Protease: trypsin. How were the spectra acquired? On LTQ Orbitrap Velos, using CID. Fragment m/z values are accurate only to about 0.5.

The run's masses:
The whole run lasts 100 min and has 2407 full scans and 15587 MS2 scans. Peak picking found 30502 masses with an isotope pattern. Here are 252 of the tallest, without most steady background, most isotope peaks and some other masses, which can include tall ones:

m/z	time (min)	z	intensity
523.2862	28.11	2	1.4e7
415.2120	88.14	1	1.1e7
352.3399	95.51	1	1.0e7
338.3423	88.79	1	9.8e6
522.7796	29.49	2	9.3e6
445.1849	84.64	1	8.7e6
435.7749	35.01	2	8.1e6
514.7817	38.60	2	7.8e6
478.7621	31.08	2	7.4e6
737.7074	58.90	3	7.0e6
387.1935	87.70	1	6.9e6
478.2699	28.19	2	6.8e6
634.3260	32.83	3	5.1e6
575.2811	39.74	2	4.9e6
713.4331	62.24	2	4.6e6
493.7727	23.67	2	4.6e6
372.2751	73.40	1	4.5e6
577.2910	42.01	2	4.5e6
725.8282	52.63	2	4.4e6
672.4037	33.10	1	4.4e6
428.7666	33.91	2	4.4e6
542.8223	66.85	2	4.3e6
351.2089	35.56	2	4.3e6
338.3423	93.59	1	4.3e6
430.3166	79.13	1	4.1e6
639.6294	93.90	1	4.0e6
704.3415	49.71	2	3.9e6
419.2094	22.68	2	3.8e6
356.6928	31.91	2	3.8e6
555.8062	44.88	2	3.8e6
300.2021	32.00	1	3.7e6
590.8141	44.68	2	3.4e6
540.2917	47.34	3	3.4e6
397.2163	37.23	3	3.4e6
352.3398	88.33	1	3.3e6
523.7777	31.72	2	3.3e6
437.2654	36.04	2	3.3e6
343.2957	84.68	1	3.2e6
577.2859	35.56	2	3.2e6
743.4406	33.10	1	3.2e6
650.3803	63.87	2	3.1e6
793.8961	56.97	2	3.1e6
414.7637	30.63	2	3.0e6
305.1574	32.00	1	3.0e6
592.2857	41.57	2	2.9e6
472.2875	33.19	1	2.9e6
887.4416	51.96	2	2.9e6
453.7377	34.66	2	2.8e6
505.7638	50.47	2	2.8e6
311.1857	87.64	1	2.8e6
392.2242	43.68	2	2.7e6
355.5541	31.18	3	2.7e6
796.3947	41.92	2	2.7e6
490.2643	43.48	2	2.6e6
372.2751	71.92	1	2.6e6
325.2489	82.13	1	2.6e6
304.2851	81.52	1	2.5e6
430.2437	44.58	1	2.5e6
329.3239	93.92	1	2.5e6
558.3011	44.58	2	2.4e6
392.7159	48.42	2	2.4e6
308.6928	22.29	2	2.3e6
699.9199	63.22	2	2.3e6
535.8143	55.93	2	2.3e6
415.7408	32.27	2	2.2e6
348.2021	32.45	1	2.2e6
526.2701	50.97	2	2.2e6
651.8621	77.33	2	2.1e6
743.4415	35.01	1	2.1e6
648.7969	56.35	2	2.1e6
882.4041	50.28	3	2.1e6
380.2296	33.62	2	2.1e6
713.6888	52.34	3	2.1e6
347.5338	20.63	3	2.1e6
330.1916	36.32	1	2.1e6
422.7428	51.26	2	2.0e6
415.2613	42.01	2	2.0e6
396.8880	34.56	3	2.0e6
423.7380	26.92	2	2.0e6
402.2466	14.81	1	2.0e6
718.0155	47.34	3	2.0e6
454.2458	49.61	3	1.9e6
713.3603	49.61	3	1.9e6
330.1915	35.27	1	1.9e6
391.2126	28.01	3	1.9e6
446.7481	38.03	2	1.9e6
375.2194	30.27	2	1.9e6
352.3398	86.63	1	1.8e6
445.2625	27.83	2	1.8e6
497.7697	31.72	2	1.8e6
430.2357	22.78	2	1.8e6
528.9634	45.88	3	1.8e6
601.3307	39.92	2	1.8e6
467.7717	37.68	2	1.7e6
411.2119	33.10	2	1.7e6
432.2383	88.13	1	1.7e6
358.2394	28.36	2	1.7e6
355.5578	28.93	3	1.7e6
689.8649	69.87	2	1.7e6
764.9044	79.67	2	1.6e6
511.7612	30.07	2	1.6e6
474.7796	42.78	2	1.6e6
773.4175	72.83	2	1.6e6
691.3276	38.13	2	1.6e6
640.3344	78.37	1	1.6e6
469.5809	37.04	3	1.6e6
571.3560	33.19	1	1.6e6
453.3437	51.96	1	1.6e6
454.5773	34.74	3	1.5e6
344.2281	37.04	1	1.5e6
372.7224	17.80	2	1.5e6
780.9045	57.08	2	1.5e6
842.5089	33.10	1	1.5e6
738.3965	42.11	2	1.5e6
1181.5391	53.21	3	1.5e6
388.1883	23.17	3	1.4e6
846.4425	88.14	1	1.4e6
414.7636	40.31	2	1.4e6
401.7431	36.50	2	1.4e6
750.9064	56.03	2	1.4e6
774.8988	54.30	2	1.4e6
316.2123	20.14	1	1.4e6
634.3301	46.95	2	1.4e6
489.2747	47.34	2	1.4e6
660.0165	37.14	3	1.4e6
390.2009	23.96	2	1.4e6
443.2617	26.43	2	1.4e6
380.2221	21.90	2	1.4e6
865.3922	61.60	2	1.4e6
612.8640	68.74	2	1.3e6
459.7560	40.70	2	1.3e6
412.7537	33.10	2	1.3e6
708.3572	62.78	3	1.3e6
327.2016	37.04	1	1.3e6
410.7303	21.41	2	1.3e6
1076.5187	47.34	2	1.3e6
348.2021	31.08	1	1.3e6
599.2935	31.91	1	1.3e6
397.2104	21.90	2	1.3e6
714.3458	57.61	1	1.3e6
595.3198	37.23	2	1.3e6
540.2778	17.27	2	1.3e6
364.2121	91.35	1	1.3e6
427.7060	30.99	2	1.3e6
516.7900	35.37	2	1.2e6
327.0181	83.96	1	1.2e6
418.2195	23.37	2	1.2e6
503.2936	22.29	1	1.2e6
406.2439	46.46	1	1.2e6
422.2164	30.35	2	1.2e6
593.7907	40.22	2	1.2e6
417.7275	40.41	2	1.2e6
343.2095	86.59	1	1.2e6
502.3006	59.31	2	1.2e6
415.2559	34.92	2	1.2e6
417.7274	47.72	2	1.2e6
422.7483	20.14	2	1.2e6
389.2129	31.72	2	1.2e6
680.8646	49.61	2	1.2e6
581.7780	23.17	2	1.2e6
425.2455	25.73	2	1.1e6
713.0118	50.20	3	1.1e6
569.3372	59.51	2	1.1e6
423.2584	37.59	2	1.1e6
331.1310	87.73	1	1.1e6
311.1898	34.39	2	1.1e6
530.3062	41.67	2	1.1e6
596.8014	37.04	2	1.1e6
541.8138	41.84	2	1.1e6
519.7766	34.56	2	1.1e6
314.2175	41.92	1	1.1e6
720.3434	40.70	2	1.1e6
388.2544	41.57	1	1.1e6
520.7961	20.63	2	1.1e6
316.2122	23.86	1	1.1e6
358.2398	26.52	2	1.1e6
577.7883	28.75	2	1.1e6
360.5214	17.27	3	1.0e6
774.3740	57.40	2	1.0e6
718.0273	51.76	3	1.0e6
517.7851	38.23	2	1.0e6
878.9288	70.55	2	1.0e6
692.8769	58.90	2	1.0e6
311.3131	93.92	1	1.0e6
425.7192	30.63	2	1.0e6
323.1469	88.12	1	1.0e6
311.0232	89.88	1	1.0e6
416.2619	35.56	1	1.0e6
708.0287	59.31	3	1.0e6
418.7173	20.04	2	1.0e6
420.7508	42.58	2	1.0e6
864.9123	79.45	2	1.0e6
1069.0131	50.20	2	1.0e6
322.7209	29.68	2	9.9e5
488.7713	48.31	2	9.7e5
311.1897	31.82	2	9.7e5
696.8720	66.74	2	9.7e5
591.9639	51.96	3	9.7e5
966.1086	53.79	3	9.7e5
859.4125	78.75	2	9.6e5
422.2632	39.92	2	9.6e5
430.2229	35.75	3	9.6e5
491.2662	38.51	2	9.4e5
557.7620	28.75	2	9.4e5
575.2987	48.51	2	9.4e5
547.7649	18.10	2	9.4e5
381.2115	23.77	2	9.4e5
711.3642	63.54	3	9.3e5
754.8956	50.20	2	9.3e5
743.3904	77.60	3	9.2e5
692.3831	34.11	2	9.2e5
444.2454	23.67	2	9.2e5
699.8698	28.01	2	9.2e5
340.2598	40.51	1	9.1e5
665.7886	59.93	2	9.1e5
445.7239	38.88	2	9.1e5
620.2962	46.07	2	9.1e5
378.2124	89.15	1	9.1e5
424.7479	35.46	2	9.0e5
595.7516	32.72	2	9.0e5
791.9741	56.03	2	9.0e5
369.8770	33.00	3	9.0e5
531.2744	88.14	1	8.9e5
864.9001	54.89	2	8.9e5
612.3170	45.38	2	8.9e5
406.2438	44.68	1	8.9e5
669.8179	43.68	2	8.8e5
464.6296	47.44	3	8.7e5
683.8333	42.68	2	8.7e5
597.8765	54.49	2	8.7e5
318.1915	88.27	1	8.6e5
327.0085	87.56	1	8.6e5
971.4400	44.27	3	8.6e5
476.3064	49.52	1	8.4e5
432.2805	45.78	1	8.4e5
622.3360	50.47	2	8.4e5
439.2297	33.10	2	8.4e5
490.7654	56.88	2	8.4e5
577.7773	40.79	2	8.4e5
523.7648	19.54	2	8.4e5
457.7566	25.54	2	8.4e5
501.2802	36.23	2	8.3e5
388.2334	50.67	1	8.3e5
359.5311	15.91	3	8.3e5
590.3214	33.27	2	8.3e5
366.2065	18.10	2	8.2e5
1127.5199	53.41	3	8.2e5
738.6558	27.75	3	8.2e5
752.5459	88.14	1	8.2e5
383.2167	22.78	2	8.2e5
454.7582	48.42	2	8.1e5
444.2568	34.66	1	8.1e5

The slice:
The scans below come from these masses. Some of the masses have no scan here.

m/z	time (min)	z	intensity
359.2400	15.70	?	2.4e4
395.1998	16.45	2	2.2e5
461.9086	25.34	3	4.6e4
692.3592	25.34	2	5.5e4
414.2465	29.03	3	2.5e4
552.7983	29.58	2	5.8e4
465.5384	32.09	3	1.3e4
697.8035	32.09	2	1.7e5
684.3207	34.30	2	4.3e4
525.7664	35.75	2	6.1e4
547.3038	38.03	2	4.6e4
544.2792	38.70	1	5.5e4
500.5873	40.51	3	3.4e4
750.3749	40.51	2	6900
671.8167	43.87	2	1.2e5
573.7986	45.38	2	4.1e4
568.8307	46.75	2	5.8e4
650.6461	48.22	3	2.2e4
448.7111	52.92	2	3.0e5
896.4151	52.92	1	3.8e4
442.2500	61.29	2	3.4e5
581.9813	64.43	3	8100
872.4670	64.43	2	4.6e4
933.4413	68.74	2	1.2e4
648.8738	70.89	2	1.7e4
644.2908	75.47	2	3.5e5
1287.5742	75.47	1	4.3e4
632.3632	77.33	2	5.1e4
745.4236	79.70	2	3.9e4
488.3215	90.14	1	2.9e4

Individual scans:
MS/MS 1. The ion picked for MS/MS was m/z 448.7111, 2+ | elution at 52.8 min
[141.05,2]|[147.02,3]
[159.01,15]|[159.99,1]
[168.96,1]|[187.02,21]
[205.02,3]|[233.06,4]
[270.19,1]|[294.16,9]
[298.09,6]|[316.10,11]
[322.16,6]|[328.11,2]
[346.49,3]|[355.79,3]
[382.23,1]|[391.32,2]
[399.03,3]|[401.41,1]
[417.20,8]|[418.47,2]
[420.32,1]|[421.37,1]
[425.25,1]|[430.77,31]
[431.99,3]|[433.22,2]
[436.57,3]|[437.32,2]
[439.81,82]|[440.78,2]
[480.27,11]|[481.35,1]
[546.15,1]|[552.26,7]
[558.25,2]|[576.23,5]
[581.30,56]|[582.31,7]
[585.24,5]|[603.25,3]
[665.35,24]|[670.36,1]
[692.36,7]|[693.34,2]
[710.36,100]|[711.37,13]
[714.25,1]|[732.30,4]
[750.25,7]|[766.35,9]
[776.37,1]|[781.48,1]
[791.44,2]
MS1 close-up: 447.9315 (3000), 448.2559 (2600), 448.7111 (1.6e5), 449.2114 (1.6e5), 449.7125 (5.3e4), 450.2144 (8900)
Peak labels:
mz,ion
147.02,y1+
187.02,b2+
294.16,y2+
298.09,b3-H2O+
316.10,b3+
355.79,y5++
391.32,y6++
417.20,b4+
439.81,precursor-H2O++
480.27,y3+
481.35,y3+ iso1
581.30,y4+
582.31,y4+ iso1
585.24,b5-H2O+
603.25,b5+
692.36,y5-H2O+
710.36,y5+
711.37,y5+ iso1
732.30,b6-H2O+
750.25,b6+
Candidate: DAETWFK
Estimated confidence: 99%
Also possible: none in contention

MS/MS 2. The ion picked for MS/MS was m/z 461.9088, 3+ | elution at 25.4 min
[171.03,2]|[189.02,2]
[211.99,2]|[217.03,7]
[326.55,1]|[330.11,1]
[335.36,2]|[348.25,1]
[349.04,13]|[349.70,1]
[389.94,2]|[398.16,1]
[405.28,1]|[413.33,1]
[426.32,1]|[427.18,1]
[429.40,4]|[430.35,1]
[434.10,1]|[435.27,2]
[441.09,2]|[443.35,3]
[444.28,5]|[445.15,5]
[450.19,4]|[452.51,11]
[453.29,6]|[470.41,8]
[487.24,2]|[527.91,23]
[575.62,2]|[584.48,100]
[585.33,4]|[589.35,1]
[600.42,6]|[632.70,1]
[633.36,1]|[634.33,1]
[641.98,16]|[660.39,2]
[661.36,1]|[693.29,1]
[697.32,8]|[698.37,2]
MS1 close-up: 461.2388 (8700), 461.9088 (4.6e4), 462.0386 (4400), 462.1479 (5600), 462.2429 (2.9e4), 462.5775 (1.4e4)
Peak labels:
mz,ion
189.02,a2+
217.03,b2+
349.04,y6++
470.41,y8++
527.91,y9++
584.48,y10++
600.42,y5+
641.98,y11++
697.32,y6+
698.37,y6+ iso1
Candidate: TDLDNKPIENPK
Estimated confidence: 99%
Also possible: none in contention

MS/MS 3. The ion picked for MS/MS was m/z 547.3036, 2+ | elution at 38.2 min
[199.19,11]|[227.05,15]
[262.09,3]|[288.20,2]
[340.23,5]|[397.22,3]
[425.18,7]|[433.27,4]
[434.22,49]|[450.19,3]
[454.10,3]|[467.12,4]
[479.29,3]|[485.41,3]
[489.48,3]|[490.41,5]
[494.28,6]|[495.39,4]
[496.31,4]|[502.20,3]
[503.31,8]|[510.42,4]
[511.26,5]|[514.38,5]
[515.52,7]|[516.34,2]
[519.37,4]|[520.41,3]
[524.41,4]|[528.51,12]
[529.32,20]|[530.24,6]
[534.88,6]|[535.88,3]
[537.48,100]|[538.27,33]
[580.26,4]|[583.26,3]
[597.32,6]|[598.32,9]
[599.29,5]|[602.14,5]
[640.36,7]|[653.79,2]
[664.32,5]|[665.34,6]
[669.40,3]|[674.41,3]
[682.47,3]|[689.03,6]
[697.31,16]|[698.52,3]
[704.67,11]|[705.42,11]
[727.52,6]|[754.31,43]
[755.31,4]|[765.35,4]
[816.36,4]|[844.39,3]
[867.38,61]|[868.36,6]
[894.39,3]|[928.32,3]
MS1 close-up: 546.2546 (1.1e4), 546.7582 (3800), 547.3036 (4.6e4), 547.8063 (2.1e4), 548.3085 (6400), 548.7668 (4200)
Peak labels:
mz,ion
199.19,a2+
227.05,b2+
262.09,y2+
340.23,b3+
397.22,b4+
425.18,y3+
434.22,y9++
479.29,y4-NH3+
511.26,b6+
580.26,b7-H2O+
583.26,y5+
598.32,b7+
599.29,b7+ iso1
640.36,y6+
669.40,b8+
697.31,y7+
754.31,y8+
755.31,y8+ iso1
867.38,y9+
868.36,y9+ iso1
Candidate: LIIGGGSAYSR
Estimated confidence: 99%
Also possible: none in contention

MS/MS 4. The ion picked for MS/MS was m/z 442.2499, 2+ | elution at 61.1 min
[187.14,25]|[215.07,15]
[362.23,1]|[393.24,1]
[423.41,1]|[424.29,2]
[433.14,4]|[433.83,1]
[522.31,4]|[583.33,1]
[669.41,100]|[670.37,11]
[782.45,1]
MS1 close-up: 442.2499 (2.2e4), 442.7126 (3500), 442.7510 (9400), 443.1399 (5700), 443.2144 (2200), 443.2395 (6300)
Peak labels:
mz,ion
187.14,a2+
215.07,b2+
362.23,b3+
393.24,y3+
433.14,precursor-H2O++
522.31,y4+
669.41,y5+
670.37,y5+ iso1
782.45,y6+
Candidate: TLFEVFK
Estimated confidence: 99%
Also possible: none in contention

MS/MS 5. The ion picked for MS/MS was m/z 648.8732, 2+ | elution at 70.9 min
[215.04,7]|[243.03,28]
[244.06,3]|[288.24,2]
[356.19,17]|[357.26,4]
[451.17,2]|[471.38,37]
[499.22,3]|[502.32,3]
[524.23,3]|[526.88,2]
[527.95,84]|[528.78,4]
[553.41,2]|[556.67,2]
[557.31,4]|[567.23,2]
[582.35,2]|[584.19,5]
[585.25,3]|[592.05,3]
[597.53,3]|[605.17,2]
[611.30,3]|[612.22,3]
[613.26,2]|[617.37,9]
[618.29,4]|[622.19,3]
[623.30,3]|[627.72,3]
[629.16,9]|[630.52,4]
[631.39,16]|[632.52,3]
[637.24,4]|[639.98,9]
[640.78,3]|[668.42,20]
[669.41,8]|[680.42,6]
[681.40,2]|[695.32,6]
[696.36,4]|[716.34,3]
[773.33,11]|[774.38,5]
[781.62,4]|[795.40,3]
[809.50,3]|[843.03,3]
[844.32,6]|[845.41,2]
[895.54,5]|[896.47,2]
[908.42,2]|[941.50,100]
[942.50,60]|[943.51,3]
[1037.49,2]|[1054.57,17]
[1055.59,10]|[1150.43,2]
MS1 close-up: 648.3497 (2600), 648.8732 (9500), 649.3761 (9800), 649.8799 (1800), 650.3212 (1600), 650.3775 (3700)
Peak labels:
mz,ion
215.04,a2+
243.03,b2+
356.19,b3+
357.26,b3+ iso1
471.38,y8++
502.32,y4+
527.95,y9++
617.37,y5+
618.29,y5+ iso1
639.98,precursor-H2O++
680.42,b6+
681.40,b6+ iso1
716.34,y6+
795.40,b7+
941.50,y8+
942.50,y8+ iso1
1037.49,b9+
1054.57,y9+
1055.59,y9+ iso1
Candidate: LEIPQVDELLK
Estimated confidence: 99%
Also possible: none in contention

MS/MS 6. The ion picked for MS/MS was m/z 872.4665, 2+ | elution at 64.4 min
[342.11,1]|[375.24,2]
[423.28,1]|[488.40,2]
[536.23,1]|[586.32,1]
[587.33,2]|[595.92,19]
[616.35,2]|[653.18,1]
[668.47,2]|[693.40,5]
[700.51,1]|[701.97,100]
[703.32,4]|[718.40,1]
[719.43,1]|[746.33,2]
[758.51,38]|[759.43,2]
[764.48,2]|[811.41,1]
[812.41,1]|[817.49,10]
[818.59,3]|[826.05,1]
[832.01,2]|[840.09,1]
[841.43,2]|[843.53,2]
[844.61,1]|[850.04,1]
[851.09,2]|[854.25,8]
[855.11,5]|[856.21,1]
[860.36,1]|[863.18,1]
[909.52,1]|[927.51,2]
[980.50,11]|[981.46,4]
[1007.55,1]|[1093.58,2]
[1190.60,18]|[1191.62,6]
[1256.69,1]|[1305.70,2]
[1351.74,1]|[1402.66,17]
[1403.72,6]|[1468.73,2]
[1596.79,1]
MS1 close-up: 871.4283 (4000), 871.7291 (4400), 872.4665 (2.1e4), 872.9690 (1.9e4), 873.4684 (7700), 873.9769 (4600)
Peak labels:
mz,ion
375.24,y3+
595.92,y10++
616.35,y5+
701.97,y12++
703.32,y6+
746.33,b7-H2O+
758.51,y13++
764.48,b7+
817.49,y7+
818.59,y7+ iso1
927.51,b8+
980.50,y8+
981.46,y8+ iso1
1190.60,y10+
1191.62,y10+ iso1
1305.70,y11+
1402.66,y12+
1403.72,y12+ iso1
1468.73,b13+
Candidate: EVLPDPLYNSQLVTR
Estimated confidence: 99%
Also possible: none in contention

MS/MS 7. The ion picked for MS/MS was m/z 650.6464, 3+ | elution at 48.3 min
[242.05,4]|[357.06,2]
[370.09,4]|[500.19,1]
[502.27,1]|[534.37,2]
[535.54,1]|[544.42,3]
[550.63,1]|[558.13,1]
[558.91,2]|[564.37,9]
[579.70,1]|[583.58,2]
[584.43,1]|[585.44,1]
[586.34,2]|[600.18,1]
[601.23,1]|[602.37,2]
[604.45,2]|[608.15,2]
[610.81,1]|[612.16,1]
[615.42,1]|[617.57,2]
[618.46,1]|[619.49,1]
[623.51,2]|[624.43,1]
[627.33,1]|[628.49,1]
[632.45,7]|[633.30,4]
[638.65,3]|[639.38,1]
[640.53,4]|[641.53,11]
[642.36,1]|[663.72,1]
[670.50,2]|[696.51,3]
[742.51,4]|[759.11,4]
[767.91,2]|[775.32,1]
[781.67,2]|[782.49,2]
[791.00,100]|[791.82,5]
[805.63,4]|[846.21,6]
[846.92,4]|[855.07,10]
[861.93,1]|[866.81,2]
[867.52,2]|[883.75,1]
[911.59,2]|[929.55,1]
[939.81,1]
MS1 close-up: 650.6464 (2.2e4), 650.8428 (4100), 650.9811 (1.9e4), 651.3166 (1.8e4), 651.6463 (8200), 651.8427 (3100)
Peak labels:
mz,ion
242.05,b3+
370.09,b4+
564.37,y15-H2O+++
608.15,y16+++
640.53,y11++
742.51,y13++
791.00,y14++
855.07,y15++
Candidate: AGLQPGFLVNKDDM[Oxidation]DDAK
Estimated confidence: 98%
Also possible: none in contention

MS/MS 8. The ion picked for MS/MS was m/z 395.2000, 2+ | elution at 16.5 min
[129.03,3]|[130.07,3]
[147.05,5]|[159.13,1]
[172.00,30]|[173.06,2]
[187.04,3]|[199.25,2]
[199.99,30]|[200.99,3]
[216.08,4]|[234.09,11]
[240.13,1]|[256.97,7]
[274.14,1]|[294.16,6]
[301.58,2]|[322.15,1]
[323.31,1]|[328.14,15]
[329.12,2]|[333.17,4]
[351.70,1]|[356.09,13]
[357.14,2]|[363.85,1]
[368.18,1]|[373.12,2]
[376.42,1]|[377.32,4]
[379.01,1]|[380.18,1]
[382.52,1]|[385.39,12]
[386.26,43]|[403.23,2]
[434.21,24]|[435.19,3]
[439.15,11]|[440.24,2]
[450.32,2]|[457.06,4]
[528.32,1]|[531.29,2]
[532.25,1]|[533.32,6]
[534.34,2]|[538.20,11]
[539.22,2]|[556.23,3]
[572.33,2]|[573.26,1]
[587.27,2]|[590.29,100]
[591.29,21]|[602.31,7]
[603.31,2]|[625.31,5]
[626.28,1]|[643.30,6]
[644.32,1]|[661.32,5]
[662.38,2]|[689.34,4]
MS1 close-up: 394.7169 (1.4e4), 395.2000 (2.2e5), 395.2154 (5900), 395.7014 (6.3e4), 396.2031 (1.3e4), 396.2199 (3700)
Peak labels: nothing assigned
Candidate: unknown

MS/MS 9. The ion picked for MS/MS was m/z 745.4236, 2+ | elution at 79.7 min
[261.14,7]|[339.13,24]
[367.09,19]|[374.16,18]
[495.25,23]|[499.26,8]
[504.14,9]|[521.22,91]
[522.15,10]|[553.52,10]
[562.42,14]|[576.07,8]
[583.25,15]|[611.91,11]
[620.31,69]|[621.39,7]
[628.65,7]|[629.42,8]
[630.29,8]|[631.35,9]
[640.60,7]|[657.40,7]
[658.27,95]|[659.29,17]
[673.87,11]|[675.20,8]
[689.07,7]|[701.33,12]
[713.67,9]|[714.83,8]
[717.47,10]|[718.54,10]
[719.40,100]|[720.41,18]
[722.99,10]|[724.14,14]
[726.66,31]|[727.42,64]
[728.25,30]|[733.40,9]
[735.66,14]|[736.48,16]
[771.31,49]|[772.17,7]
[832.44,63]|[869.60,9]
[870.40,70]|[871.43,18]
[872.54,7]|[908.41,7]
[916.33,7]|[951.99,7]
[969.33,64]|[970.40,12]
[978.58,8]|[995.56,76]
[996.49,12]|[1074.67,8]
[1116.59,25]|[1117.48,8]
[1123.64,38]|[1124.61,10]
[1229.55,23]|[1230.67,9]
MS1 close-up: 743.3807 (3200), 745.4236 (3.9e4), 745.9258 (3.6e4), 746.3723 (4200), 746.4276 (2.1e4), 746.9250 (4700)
Peak labels:
mz,ion
261.14,y2+
339.13,a4+
367.09,b4+
374.16,y3+
495.25,b5+
504.14,y4-NH3+
521.22,y4+
522.15,y4+ iso1
562.42,y9++
611.91,y10++
620.31,y5+
621.39,y5+ iso1
640.60,y11++
658.27,b6+
659.29,b6+ iso1
701.33,y6-H2O+
719.40,y6+
720.41,y6+ iso1
736.48,precursor-H2O++
771.31,b7+
772.17,b7+ iso1
832.44,y7+
870.40,b8+
871.43,b8+ iso1
969.33,b9+
970.40,b9+ iso1
978.58,y8-NH3+
995.56,y8+
996.49,y8+ iso1
1116.59,b10+
1117.48,b10+ iso1
1123.64,y9+
1124.61,y9+ iso1
1229.55,b11+
1230.67,b11+ iso1
Candidate: [Gln->pyro-Glu]-QVGVQYIVVFLNK
Estimated confidence: 99%
Also possible: none in contention

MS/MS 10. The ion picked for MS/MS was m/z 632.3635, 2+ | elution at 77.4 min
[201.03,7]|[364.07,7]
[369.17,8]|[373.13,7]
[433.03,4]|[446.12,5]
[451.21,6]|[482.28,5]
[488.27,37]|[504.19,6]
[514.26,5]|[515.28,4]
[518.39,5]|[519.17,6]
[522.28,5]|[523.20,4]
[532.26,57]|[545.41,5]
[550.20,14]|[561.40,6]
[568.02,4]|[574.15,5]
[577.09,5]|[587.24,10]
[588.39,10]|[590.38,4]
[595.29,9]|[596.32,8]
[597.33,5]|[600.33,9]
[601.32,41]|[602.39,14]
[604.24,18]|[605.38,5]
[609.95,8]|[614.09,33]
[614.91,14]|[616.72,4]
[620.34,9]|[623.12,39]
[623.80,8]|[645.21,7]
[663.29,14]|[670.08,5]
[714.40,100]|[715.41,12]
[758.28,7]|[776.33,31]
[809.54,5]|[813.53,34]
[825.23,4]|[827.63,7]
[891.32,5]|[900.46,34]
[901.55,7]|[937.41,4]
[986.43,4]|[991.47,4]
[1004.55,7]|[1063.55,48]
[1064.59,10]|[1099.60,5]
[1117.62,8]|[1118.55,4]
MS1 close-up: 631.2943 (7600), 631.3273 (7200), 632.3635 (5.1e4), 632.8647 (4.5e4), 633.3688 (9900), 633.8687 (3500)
Peak labels:
mz,ion
201.03,b2+
364.07,b3+
373.13,y3+
433.03,b4-H2O+
451.21,b4+
488.27,y4+
532.26,y9++
550.20,b5+
601.32,y5+
602.39,y5+ iso1
623.12,precursor-H2O++
645.21,b6-H2O+
663.29,b6+
714.40,y6+
715.41,y6+ iso1
758.28,b7-H2O+
776.33,b7+
813.53,y7+
891.32,b8+
900.46,y8+
901.55,y8+ iso1
986.43,b9-H2O+
1004.55,b9+
1063.55,y9+
1064.59,y9+ iso1
1099.60,b10-H2O+
1117.62,b10+
1118.55,b10+ iso1
Candidate: AEYSVLLDILK
Estimated confidence: 99%
Also possible: none in contention

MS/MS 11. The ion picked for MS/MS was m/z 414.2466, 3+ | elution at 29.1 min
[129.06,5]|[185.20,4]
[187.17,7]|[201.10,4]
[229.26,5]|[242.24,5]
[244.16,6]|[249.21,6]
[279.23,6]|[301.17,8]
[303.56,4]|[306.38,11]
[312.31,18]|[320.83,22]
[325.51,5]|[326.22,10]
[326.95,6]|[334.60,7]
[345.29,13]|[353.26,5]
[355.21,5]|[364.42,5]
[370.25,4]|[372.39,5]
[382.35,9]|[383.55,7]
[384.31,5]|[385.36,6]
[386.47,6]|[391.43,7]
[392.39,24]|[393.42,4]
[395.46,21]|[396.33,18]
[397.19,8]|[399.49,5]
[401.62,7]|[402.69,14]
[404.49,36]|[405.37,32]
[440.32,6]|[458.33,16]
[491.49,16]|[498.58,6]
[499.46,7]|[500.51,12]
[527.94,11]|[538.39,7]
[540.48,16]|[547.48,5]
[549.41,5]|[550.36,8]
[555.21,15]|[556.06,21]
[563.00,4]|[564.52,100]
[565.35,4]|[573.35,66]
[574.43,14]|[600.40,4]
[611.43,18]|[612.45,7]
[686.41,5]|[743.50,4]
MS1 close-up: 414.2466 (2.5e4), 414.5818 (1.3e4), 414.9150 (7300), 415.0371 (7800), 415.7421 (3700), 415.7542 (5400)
Peak labels:
mz,ion
242.24,b2+
244.16,y2+
345.29,y3+
370.25,b3+
372.39,y7++
392.39,b7++
458.33,y4+
500.51,y9++
564.52,y10++
573.35,y5+
574.43,y5+ iso1
686.41,y6+
743.50,y7+
Candidate: IKQQGLDITPK
Estimated confidence: 99%
Also possible: none in contention

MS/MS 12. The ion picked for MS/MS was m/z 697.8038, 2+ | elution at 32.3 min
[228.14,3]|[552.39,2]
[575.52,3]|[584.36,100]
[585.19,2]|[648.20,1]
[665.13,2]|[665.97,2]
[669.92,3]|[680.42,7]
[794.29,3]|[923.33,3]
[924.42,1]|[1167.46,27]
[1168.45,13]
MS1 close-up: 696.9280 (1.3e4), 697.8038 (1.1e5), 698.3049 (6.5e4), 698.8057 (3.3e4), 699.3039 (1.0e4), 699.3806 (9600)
Peak labels:
mz,ion
228.14,b2+
584.36,y9++
648.20,y5-NH3+
665.13,y5+
794.29,y6+
923.33,y7+
924.42,y7+ iso1
1167.46,y9+
1168.45,y9+ iso1
Candidate: VQPFEENDM[Oxidation]NR
Estimated confidence: 99%
Also possible: none in contention

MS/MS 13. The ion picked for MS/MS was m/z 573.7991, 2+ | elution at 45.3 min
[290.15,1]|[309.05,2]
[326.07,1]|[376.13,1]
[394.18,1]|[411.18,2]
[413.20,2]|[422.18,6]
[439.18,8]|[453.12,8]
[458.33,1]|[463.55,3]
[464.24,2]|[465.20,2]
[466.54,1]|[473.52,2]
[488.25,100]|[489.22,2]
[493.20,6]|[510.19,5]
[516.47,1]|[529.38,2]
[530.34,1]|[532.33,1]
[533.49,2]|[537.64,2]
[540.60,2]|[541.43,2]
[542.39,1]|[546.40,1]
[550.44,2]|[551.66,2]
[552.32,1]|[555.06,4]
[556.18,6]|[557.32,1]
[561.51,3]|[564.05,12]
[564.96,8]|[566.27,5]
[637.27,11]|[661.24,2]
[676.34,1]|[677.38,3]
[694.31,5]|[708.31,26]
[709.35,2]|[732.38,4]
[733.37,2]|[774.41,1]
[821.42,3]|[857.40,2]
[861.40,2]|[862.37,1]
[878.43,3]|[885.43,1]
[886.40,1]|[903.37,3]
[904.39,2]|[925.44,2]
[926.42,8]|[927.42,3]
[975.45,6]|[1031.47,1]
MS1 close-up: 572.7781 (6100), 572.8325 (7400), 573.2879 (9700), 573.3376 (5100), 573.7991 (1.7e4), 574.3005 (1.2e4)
Peak labels:
mz,ion
309.05,b4-NH3+
422.18,b5-NH3+
439.18,b5+
453.12,y3+
488.25,y9++
493.20,b6-NH3+
510.19,b6+
566.27,y4+
637.27,y5+
677.38,b8-NH3+
694.31,b8+
708.31,y6+
709.35,y6+ iso1
821.42,y7+
861.40,y8-NH3+
862.37,y8-NH3+ iso1
878.43,y8+
975.45,y9+
Candidate: GNPGIAALYDR
Estimated confidence: 99%
Also possible: none in contention

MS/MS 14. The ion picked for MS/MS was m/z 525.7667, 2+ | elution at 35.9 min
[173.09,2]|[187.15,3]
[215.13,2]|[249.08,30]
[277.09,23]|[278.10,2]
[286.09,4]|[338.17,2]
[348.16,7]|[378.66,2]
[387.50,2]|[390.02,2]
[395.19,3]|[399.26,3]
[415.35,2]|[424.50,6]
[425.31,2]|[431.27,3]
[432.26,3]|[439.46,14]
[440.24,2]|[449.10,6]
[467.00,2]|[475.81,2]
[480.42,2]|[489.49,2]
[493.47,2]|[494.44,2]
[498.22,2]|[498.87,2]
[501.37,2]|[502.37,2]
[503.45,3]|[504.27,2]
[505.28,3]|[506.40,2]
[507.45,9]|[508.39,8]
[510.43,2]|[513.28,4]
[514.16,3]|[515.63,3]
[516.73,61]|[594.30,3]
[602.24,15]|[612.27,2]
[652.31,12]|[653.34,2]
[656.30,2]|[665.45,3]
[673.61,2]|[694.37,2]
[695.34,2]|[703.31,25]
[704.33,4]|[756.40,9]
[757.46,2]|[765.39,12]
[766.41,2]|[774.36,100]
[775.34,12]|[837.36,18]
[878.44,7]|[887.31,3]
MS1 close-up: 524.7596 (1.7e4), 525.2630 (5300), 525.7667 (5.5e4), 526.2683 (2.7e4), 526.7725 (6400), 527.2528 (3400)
Peak labels:
mz,ion
249.08,a2+
277.09,b2+
338.17,y2+
348.16,b3+
431.27,b4-H2O+
449.10,b4+
516.73,precursor-H2O++
594.30,b5-H2O+
602.24,y4+
703.31,y5+
704.33,y5+ iso1
756.40,y6-H2O+
757.46,y6-H2O+ iso1
774.36,y6+
775.34,y6+ iso1
Candidate: YLATYTYR
Estimated confidence: 99%
Also possible: none in contention

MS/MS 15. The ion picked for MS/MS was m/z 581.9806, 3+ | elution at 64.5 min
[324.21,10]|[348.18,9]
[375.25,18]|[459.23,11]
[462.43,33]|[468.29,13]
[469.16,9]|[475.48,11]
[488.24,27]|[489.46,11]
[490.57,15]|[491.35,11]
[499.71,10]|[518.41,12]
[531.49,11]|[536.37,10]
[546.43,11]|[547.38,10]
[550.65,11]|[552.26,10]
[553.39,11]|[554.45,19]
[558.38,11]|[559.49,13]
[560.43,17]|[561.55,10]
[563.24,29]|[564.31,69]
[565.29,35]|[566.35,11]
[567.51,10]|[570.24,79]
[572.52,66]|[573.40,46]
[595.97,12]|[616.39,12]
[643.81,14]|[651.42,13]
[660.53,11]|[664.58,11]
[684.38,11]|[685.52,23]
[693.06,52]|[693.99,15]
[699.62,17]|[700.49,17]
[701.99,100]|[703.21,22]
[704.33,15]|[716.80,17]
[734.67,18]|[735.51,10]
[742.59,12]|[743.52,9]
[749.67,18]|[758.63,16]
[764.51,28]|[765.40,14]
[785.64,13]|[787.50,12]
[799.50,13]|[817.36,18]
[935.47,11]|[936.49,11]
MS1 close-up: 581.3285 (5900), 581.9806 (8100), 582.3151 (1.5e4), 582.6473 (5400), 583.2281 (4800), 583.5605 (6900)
Same neutral mass as scan 6, at another charge and at about the same time. The peaks in common include scan 6's b7+, y3+, y5+, y7+, y10++, y12++ and y13++.
Peak labels:
mz,ion
324.21,b3-H2O+
375.25,y3+
488.24,y4+
595.97,y10++
616.39,y5+
651.42,b6+
701.99,y12++
758.63,y13++
764.51,b7+
765.40,b7+ iso1
785.64,b14++
817.36,y7+
Candidate: EVLPDPLYNSQLVTR
Estimated confidence: 99%
Also possible: none in contention

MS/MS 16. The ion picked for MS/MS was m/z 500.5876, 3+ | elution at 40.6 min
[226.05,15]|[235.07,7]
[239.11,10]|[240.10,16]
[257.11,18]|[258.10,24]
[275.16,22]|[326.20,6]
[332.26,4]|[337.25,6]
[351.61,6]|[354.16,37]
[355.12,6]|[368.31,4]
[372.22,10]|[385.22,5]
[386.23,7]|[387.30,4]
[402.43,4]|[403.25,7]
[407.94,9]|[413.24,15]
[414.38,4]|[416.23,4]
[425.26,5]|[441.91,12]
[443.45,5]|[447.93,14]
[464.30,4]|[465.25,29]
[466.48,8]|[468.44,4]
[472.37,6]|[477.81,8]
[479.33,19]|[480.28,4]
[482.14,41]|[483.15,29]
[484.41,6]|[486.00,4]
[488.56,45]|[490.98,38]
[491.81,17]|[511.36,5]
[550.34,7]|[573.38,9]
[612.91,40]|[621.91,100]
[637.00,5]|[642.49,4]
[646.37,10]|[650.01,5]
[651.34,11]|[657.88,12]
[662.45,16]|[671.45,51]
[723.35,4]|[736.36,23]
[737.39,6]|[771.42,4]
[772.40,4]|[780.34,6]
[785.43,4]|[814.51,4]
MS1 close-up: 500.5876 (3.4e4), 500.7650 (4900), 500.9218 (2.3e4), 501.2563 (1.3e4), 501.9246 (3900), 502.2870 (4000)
Peak labels:
mz,ion
240.10,b3-H2O+ or y5++
257.11,y3-H2O+
258.10,b3+
275.16,y3+
326.20,y7++
332.26,y4+
425.26,b8++
447.93,y13+++
479.33,y5+
480.28,y5+ iso1
511.36,b10++
550.34,y6+
573.38,y11++
612.91,y12-H2O++ or b12++
621.91,y12++
651.34,y7+
662.45,y13-H2O++
671.45,y13++
780.34,y8+
Candidate: GTVPHEVETAFGGAK
Estimated confidence: 99%
Also possible: none in contention

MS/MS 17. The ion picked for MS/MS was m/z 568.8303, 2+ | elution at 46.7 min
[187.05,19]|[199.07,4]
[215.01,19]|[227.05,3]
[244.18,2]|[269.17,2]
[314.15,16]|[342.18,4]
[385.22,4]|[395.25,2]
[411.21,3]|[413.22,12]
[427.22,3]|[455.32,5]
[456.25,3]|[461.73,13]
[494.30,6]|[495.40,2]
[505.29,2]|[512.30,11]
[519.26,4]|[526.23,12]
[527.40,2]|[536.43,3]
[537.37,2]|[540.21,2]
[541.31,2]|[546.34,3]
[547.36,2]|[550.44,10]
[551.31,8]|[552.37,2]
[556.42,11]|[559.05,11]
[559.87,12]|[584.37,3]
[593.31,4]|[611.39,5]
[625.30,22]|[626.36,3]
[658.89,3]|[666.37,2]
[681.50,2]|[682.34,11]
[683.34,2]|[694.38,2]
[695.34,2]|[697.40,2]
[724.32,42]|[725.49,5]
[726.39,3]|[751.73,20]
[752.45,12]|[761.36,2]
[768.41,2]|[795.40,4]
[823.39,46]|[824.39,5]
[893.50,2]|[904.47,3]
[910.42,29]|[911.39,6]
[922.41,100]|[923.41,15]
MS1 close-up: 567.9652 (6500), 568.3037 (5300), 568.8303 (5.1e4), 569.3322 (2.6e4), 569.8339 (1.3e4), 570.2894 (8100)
Peak labels:
mz,ion
187.05,a2+
215.01,b2+
314.15,b3+
385.22,a4+
395.25,b4-H2O+
411.21,y3+
413.22,b4+
461.73,y8++
494.30,b5-H2O+
495.40,b5-H2O+ iso1
512.30,b5+
526.23,y4+
527.40,y4+ iso1
559.87,precursor-H2O++
593.31,b6-H2O+
611.39,b6+
625.30,y5+
626.36,y5+ iso1
724.32,y6+
725.49,y6+ iso1
726.39,b7+
823.39,y7+
824.39,y7+ iso1
904.47,y8-H2O+
922.41,y8+
923.41,y8+ iso1
Candidate: TIVVVVDTYK
Estimated confidence: 99%
Also possible: none in contention

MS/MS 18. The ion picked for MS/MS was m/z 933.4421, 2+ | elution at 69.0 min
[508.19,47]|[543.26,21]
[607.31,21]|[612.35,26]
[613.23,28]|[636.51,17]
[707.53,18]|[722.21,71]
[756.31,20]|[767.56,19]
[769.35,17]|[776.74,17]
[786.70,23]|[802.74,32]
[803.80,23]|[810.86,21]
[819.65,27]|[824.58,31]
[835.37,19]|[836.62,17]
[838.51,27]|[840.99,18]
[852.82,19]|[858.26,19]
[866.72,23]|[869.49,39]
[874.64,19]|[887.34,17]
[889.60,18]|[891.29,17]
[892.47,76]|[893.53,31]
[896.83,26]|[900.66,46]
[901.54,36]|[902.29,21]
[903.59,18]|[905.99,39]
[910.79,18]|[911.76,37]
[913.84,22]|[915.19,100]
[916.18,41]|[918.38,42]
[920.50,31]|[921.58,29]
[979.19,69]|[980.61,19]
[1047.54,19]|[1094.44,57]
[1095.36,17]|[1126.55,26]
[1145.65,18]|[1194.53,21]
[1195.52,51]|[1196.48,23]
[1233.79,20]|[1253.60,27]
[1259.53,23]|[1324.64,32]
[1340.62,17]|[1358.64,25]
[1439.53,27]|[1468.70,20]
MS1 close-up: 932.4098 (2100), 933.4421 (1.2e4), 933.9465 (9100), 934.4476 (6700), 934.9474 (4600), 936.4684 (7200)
Peak labels:
mz,ion
508.19,y4+
607.31,y5+
722.21,y6+
835.37,y7+
869.49,b8-H2O+
887.34,b8+
892.47,y8+
893.53,y8+ iso1
979.19,y9+
1094.44,y10+
1095.36,y10+ iso1
1126.55,b11-H2O+
1195.52,y11+
1196.48,y11+ iso1
1259.53,b12+
1324.64,y12+
1340.62,b13-H2O+
1358.64,b13+
1439.53,y13+
Candidate: LSILDETDSGLDVDAM[Oxidation]R
Estimated confidence: 99%
Also possible: none in contention

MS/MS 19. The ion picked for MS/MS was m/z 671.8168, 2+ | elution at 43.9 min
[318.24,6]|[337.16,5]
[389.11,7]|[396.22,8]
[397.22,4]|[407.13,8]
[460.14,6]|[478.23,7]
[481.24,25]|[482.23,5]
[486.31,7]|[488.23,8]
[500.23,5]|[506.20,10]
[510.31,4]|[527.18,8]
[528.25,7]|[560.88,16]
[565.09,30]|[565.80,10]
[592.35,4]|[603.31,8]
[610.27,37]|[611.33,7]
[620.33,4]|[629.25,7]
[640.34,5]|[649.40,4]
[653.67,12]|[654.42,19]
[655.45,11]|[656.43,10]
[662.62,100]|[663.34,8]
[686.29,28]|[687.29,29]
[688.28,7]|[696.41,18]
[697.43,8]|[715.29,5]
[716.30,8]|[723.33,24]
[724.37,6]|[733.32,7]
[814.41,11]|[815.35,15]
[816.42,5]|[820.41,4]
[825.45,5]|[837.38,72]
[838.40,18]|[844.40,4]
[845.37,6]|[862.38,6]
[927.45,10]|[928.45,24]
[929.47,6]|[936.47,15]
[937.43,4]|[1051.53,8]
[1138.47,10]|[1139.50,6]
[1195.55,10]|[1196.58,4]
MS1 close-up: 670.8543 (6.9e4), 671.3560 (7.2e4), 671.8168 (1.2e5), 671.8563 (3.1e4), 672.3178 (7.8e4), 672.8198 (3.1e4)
Peak labels:
mz,ion
318.24,y3+
389.11,b4-H2O+
407.13,b4+
478.23,a5+
481.24,y4+
482.23,y4+ iso1
488.23,b5-H2O+
506.20,b5+
560.88,y10-H2O++
603.31,b6-NH3+
610.27,y5+
611.33,y5+ iso1
620.33,b6+
662.62,precursor-H2O++
715.29,b7-H2O+
716.30,b7-NH3+
723.33,y6+
724.37,y6+ iso1
733.32,b7+
820.41,y7-NH3+
837.38,y7+
838.40,y7+ iso1
844.40,b8-H2O+
845.37,b8-NH3+
862.38,b8+
936.47,y8+
937.43,y8+ iso1
1051.53,y9+
1138.47,y10+
1139.50,b10+
1195.55,y11+
Candidate: FGSDVNLEYNGK
Estimated confidence: 99%
Also possible: none in contention

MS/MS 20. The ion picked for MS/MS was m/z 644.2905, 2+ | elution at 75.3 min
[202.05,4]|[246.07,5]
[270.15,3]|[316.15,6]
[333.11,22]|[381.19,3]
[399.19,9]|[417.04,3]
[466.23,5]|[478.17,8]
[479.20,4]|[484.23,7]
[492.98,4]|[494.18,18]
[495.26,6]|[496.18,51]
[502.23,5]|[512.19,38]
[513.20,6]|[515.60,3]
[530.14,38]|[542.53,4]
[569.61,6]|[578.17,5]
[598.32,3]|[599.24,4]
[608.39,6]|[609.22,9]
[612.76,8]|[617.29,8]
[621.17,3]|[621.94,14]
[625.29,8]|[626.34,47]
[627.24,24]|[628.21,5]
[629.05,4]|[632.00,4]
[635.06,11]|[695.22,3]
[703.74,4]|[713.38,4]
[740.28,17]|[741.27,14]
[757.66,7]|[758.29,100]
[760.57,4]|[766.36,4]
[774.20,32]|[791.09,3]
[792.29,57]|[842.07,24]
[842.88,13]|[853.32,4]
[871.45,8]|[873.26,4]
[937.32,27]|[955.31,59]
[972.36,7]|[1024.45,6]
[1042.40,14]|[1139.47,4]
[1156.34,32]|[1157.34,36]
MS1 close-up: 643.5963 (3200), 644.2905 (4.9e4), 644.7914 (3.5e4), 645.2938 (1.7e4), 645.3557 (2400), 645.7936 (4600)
Peak labels:
mz,ion
246.07,y2+
333.11,y3+
399.19,b4-H2O+
417.04,b4+
478.17,y4-H2O+
496.18,y4+
502.23,a5+
512.19,b5-H2O+
513.20,b5-H2O+ iso1
530.14,b5+
617.29,a6+
625.29,y5-H2O+
635.06,precursor-H2O++
740.28,y6-H2O+
758.29,y6+
774.20,b7-H2O+
792.29,b7+
853.32,y7-H2O+
871.45,y7+
937.32,b8-H2O+
955.31,b8+
972.36,y8+
1024.45,b9-H2O+
1042.40,b9+
1139.47,b10-NH3+
1156.34,b10+
Candidate: EGETIDFYSNI
Estimated confidence: 99%
Also possible: none in contention

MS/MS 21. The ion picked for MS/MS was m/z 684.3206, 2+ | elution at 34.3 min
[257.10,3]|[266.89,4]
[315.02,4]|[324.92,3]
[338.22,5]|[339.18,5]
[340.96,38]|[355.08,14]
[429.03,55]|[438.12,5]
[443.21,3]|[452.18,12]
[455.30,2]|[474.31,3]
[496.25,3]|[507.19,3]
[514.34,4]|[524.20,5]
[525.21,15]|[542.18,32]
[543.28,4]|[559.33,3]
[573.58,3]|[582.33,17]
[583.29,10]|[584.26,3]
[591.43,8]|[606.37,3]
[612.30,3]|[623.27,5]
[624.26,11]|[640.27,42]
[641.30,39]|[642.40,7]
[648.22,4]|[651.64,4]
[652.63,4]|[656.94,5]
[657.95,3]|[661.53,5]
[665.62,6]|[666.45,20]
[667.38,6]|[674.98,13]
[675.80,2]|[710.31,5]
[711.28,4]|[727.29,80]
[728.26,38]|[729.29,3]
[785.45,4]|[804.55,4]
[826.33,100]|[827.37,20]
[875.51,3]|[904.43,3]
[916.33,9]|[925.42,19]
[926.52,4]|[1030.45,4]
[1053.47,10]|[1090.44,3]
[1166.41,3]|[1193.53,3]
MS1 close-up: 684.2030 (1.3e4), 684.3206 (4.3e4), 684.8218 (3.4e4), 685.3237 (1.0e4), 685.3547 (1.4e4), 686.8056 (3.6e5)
Peak labels:
mz,ion
315.02,b3+
338.22,y2+
355.08,y6-H2O++
443.21,b4+
452.18,y3+
524.20,b5-H2O+
525.21,b5-NH3+
542.18,b5+
543.28,b5+ iso1
582.33,y10-H2O++
591.43,y10++
624.26,b6-NH3+
640.27,y5+
727.29,y6+
785.45,b8+
826.33,y7+
827.37,y7+ iso1
916.33,b9+
925.42,y8+
926.52,y8+ iso1
1030.45,b10+
1053.47,y9+
1193.53,b11+
Candidate: GEQQVVSGMNYR
Estimated confidence: 99%
Also possible: none in contention

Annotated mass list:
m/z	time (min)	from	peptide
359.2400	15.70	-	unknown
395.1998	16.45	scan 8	unknown
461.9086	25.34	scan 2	TDLDNKPIENPK
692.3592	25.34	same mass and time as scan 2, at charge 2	TDLDNKPIENPK
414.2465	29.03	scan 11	IKQQGLDITPK
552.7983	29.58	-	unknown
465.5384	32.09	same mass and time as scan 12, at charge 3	VQPFEENDM[Oxidation]NR
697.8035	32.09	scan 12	VQPFEENDM[Oxidation]NR
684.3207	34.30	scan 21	GEQQVVSGMNYR
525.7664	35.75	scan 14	YLATYTYR
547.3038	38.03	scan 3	LIIGGGSAYSR
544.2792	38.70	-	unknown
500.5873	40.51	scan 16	GTVPHEVETAFGGAK
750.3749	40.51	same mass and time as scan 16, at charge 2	GTVPHEVETAFGGAK
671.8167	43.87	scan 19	FGSDVNLEYNGK
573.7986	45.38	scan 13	GNPGIAALYDR
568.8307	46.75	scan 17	TIVVVVDTYK
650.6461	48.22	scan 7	AGLQPGFLVNKDDM[Oxidation]DDAK
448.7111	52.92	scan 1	DAETWFK
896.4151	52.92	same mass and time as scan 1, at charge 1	DAETWFK
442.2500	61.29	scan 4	TLFEVFK
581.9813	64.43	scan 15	EVLPDPLYNSQLVTR
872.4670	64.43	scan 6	EVLPDPLYNSQLVTR
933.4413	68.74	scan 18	LSILDETDSGLDVDAM[Oxidation]R
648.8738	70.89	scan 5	LEIPQVDELLK
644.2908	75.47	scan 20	EGETIDFYSNI
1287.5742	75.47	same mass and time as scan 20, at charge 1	EGETIDFYSNI
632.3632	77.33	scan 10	AEYSVLLDILK
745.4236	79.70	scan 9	[Gln->pyro-Glu]-QVGVQYIVVFLNK
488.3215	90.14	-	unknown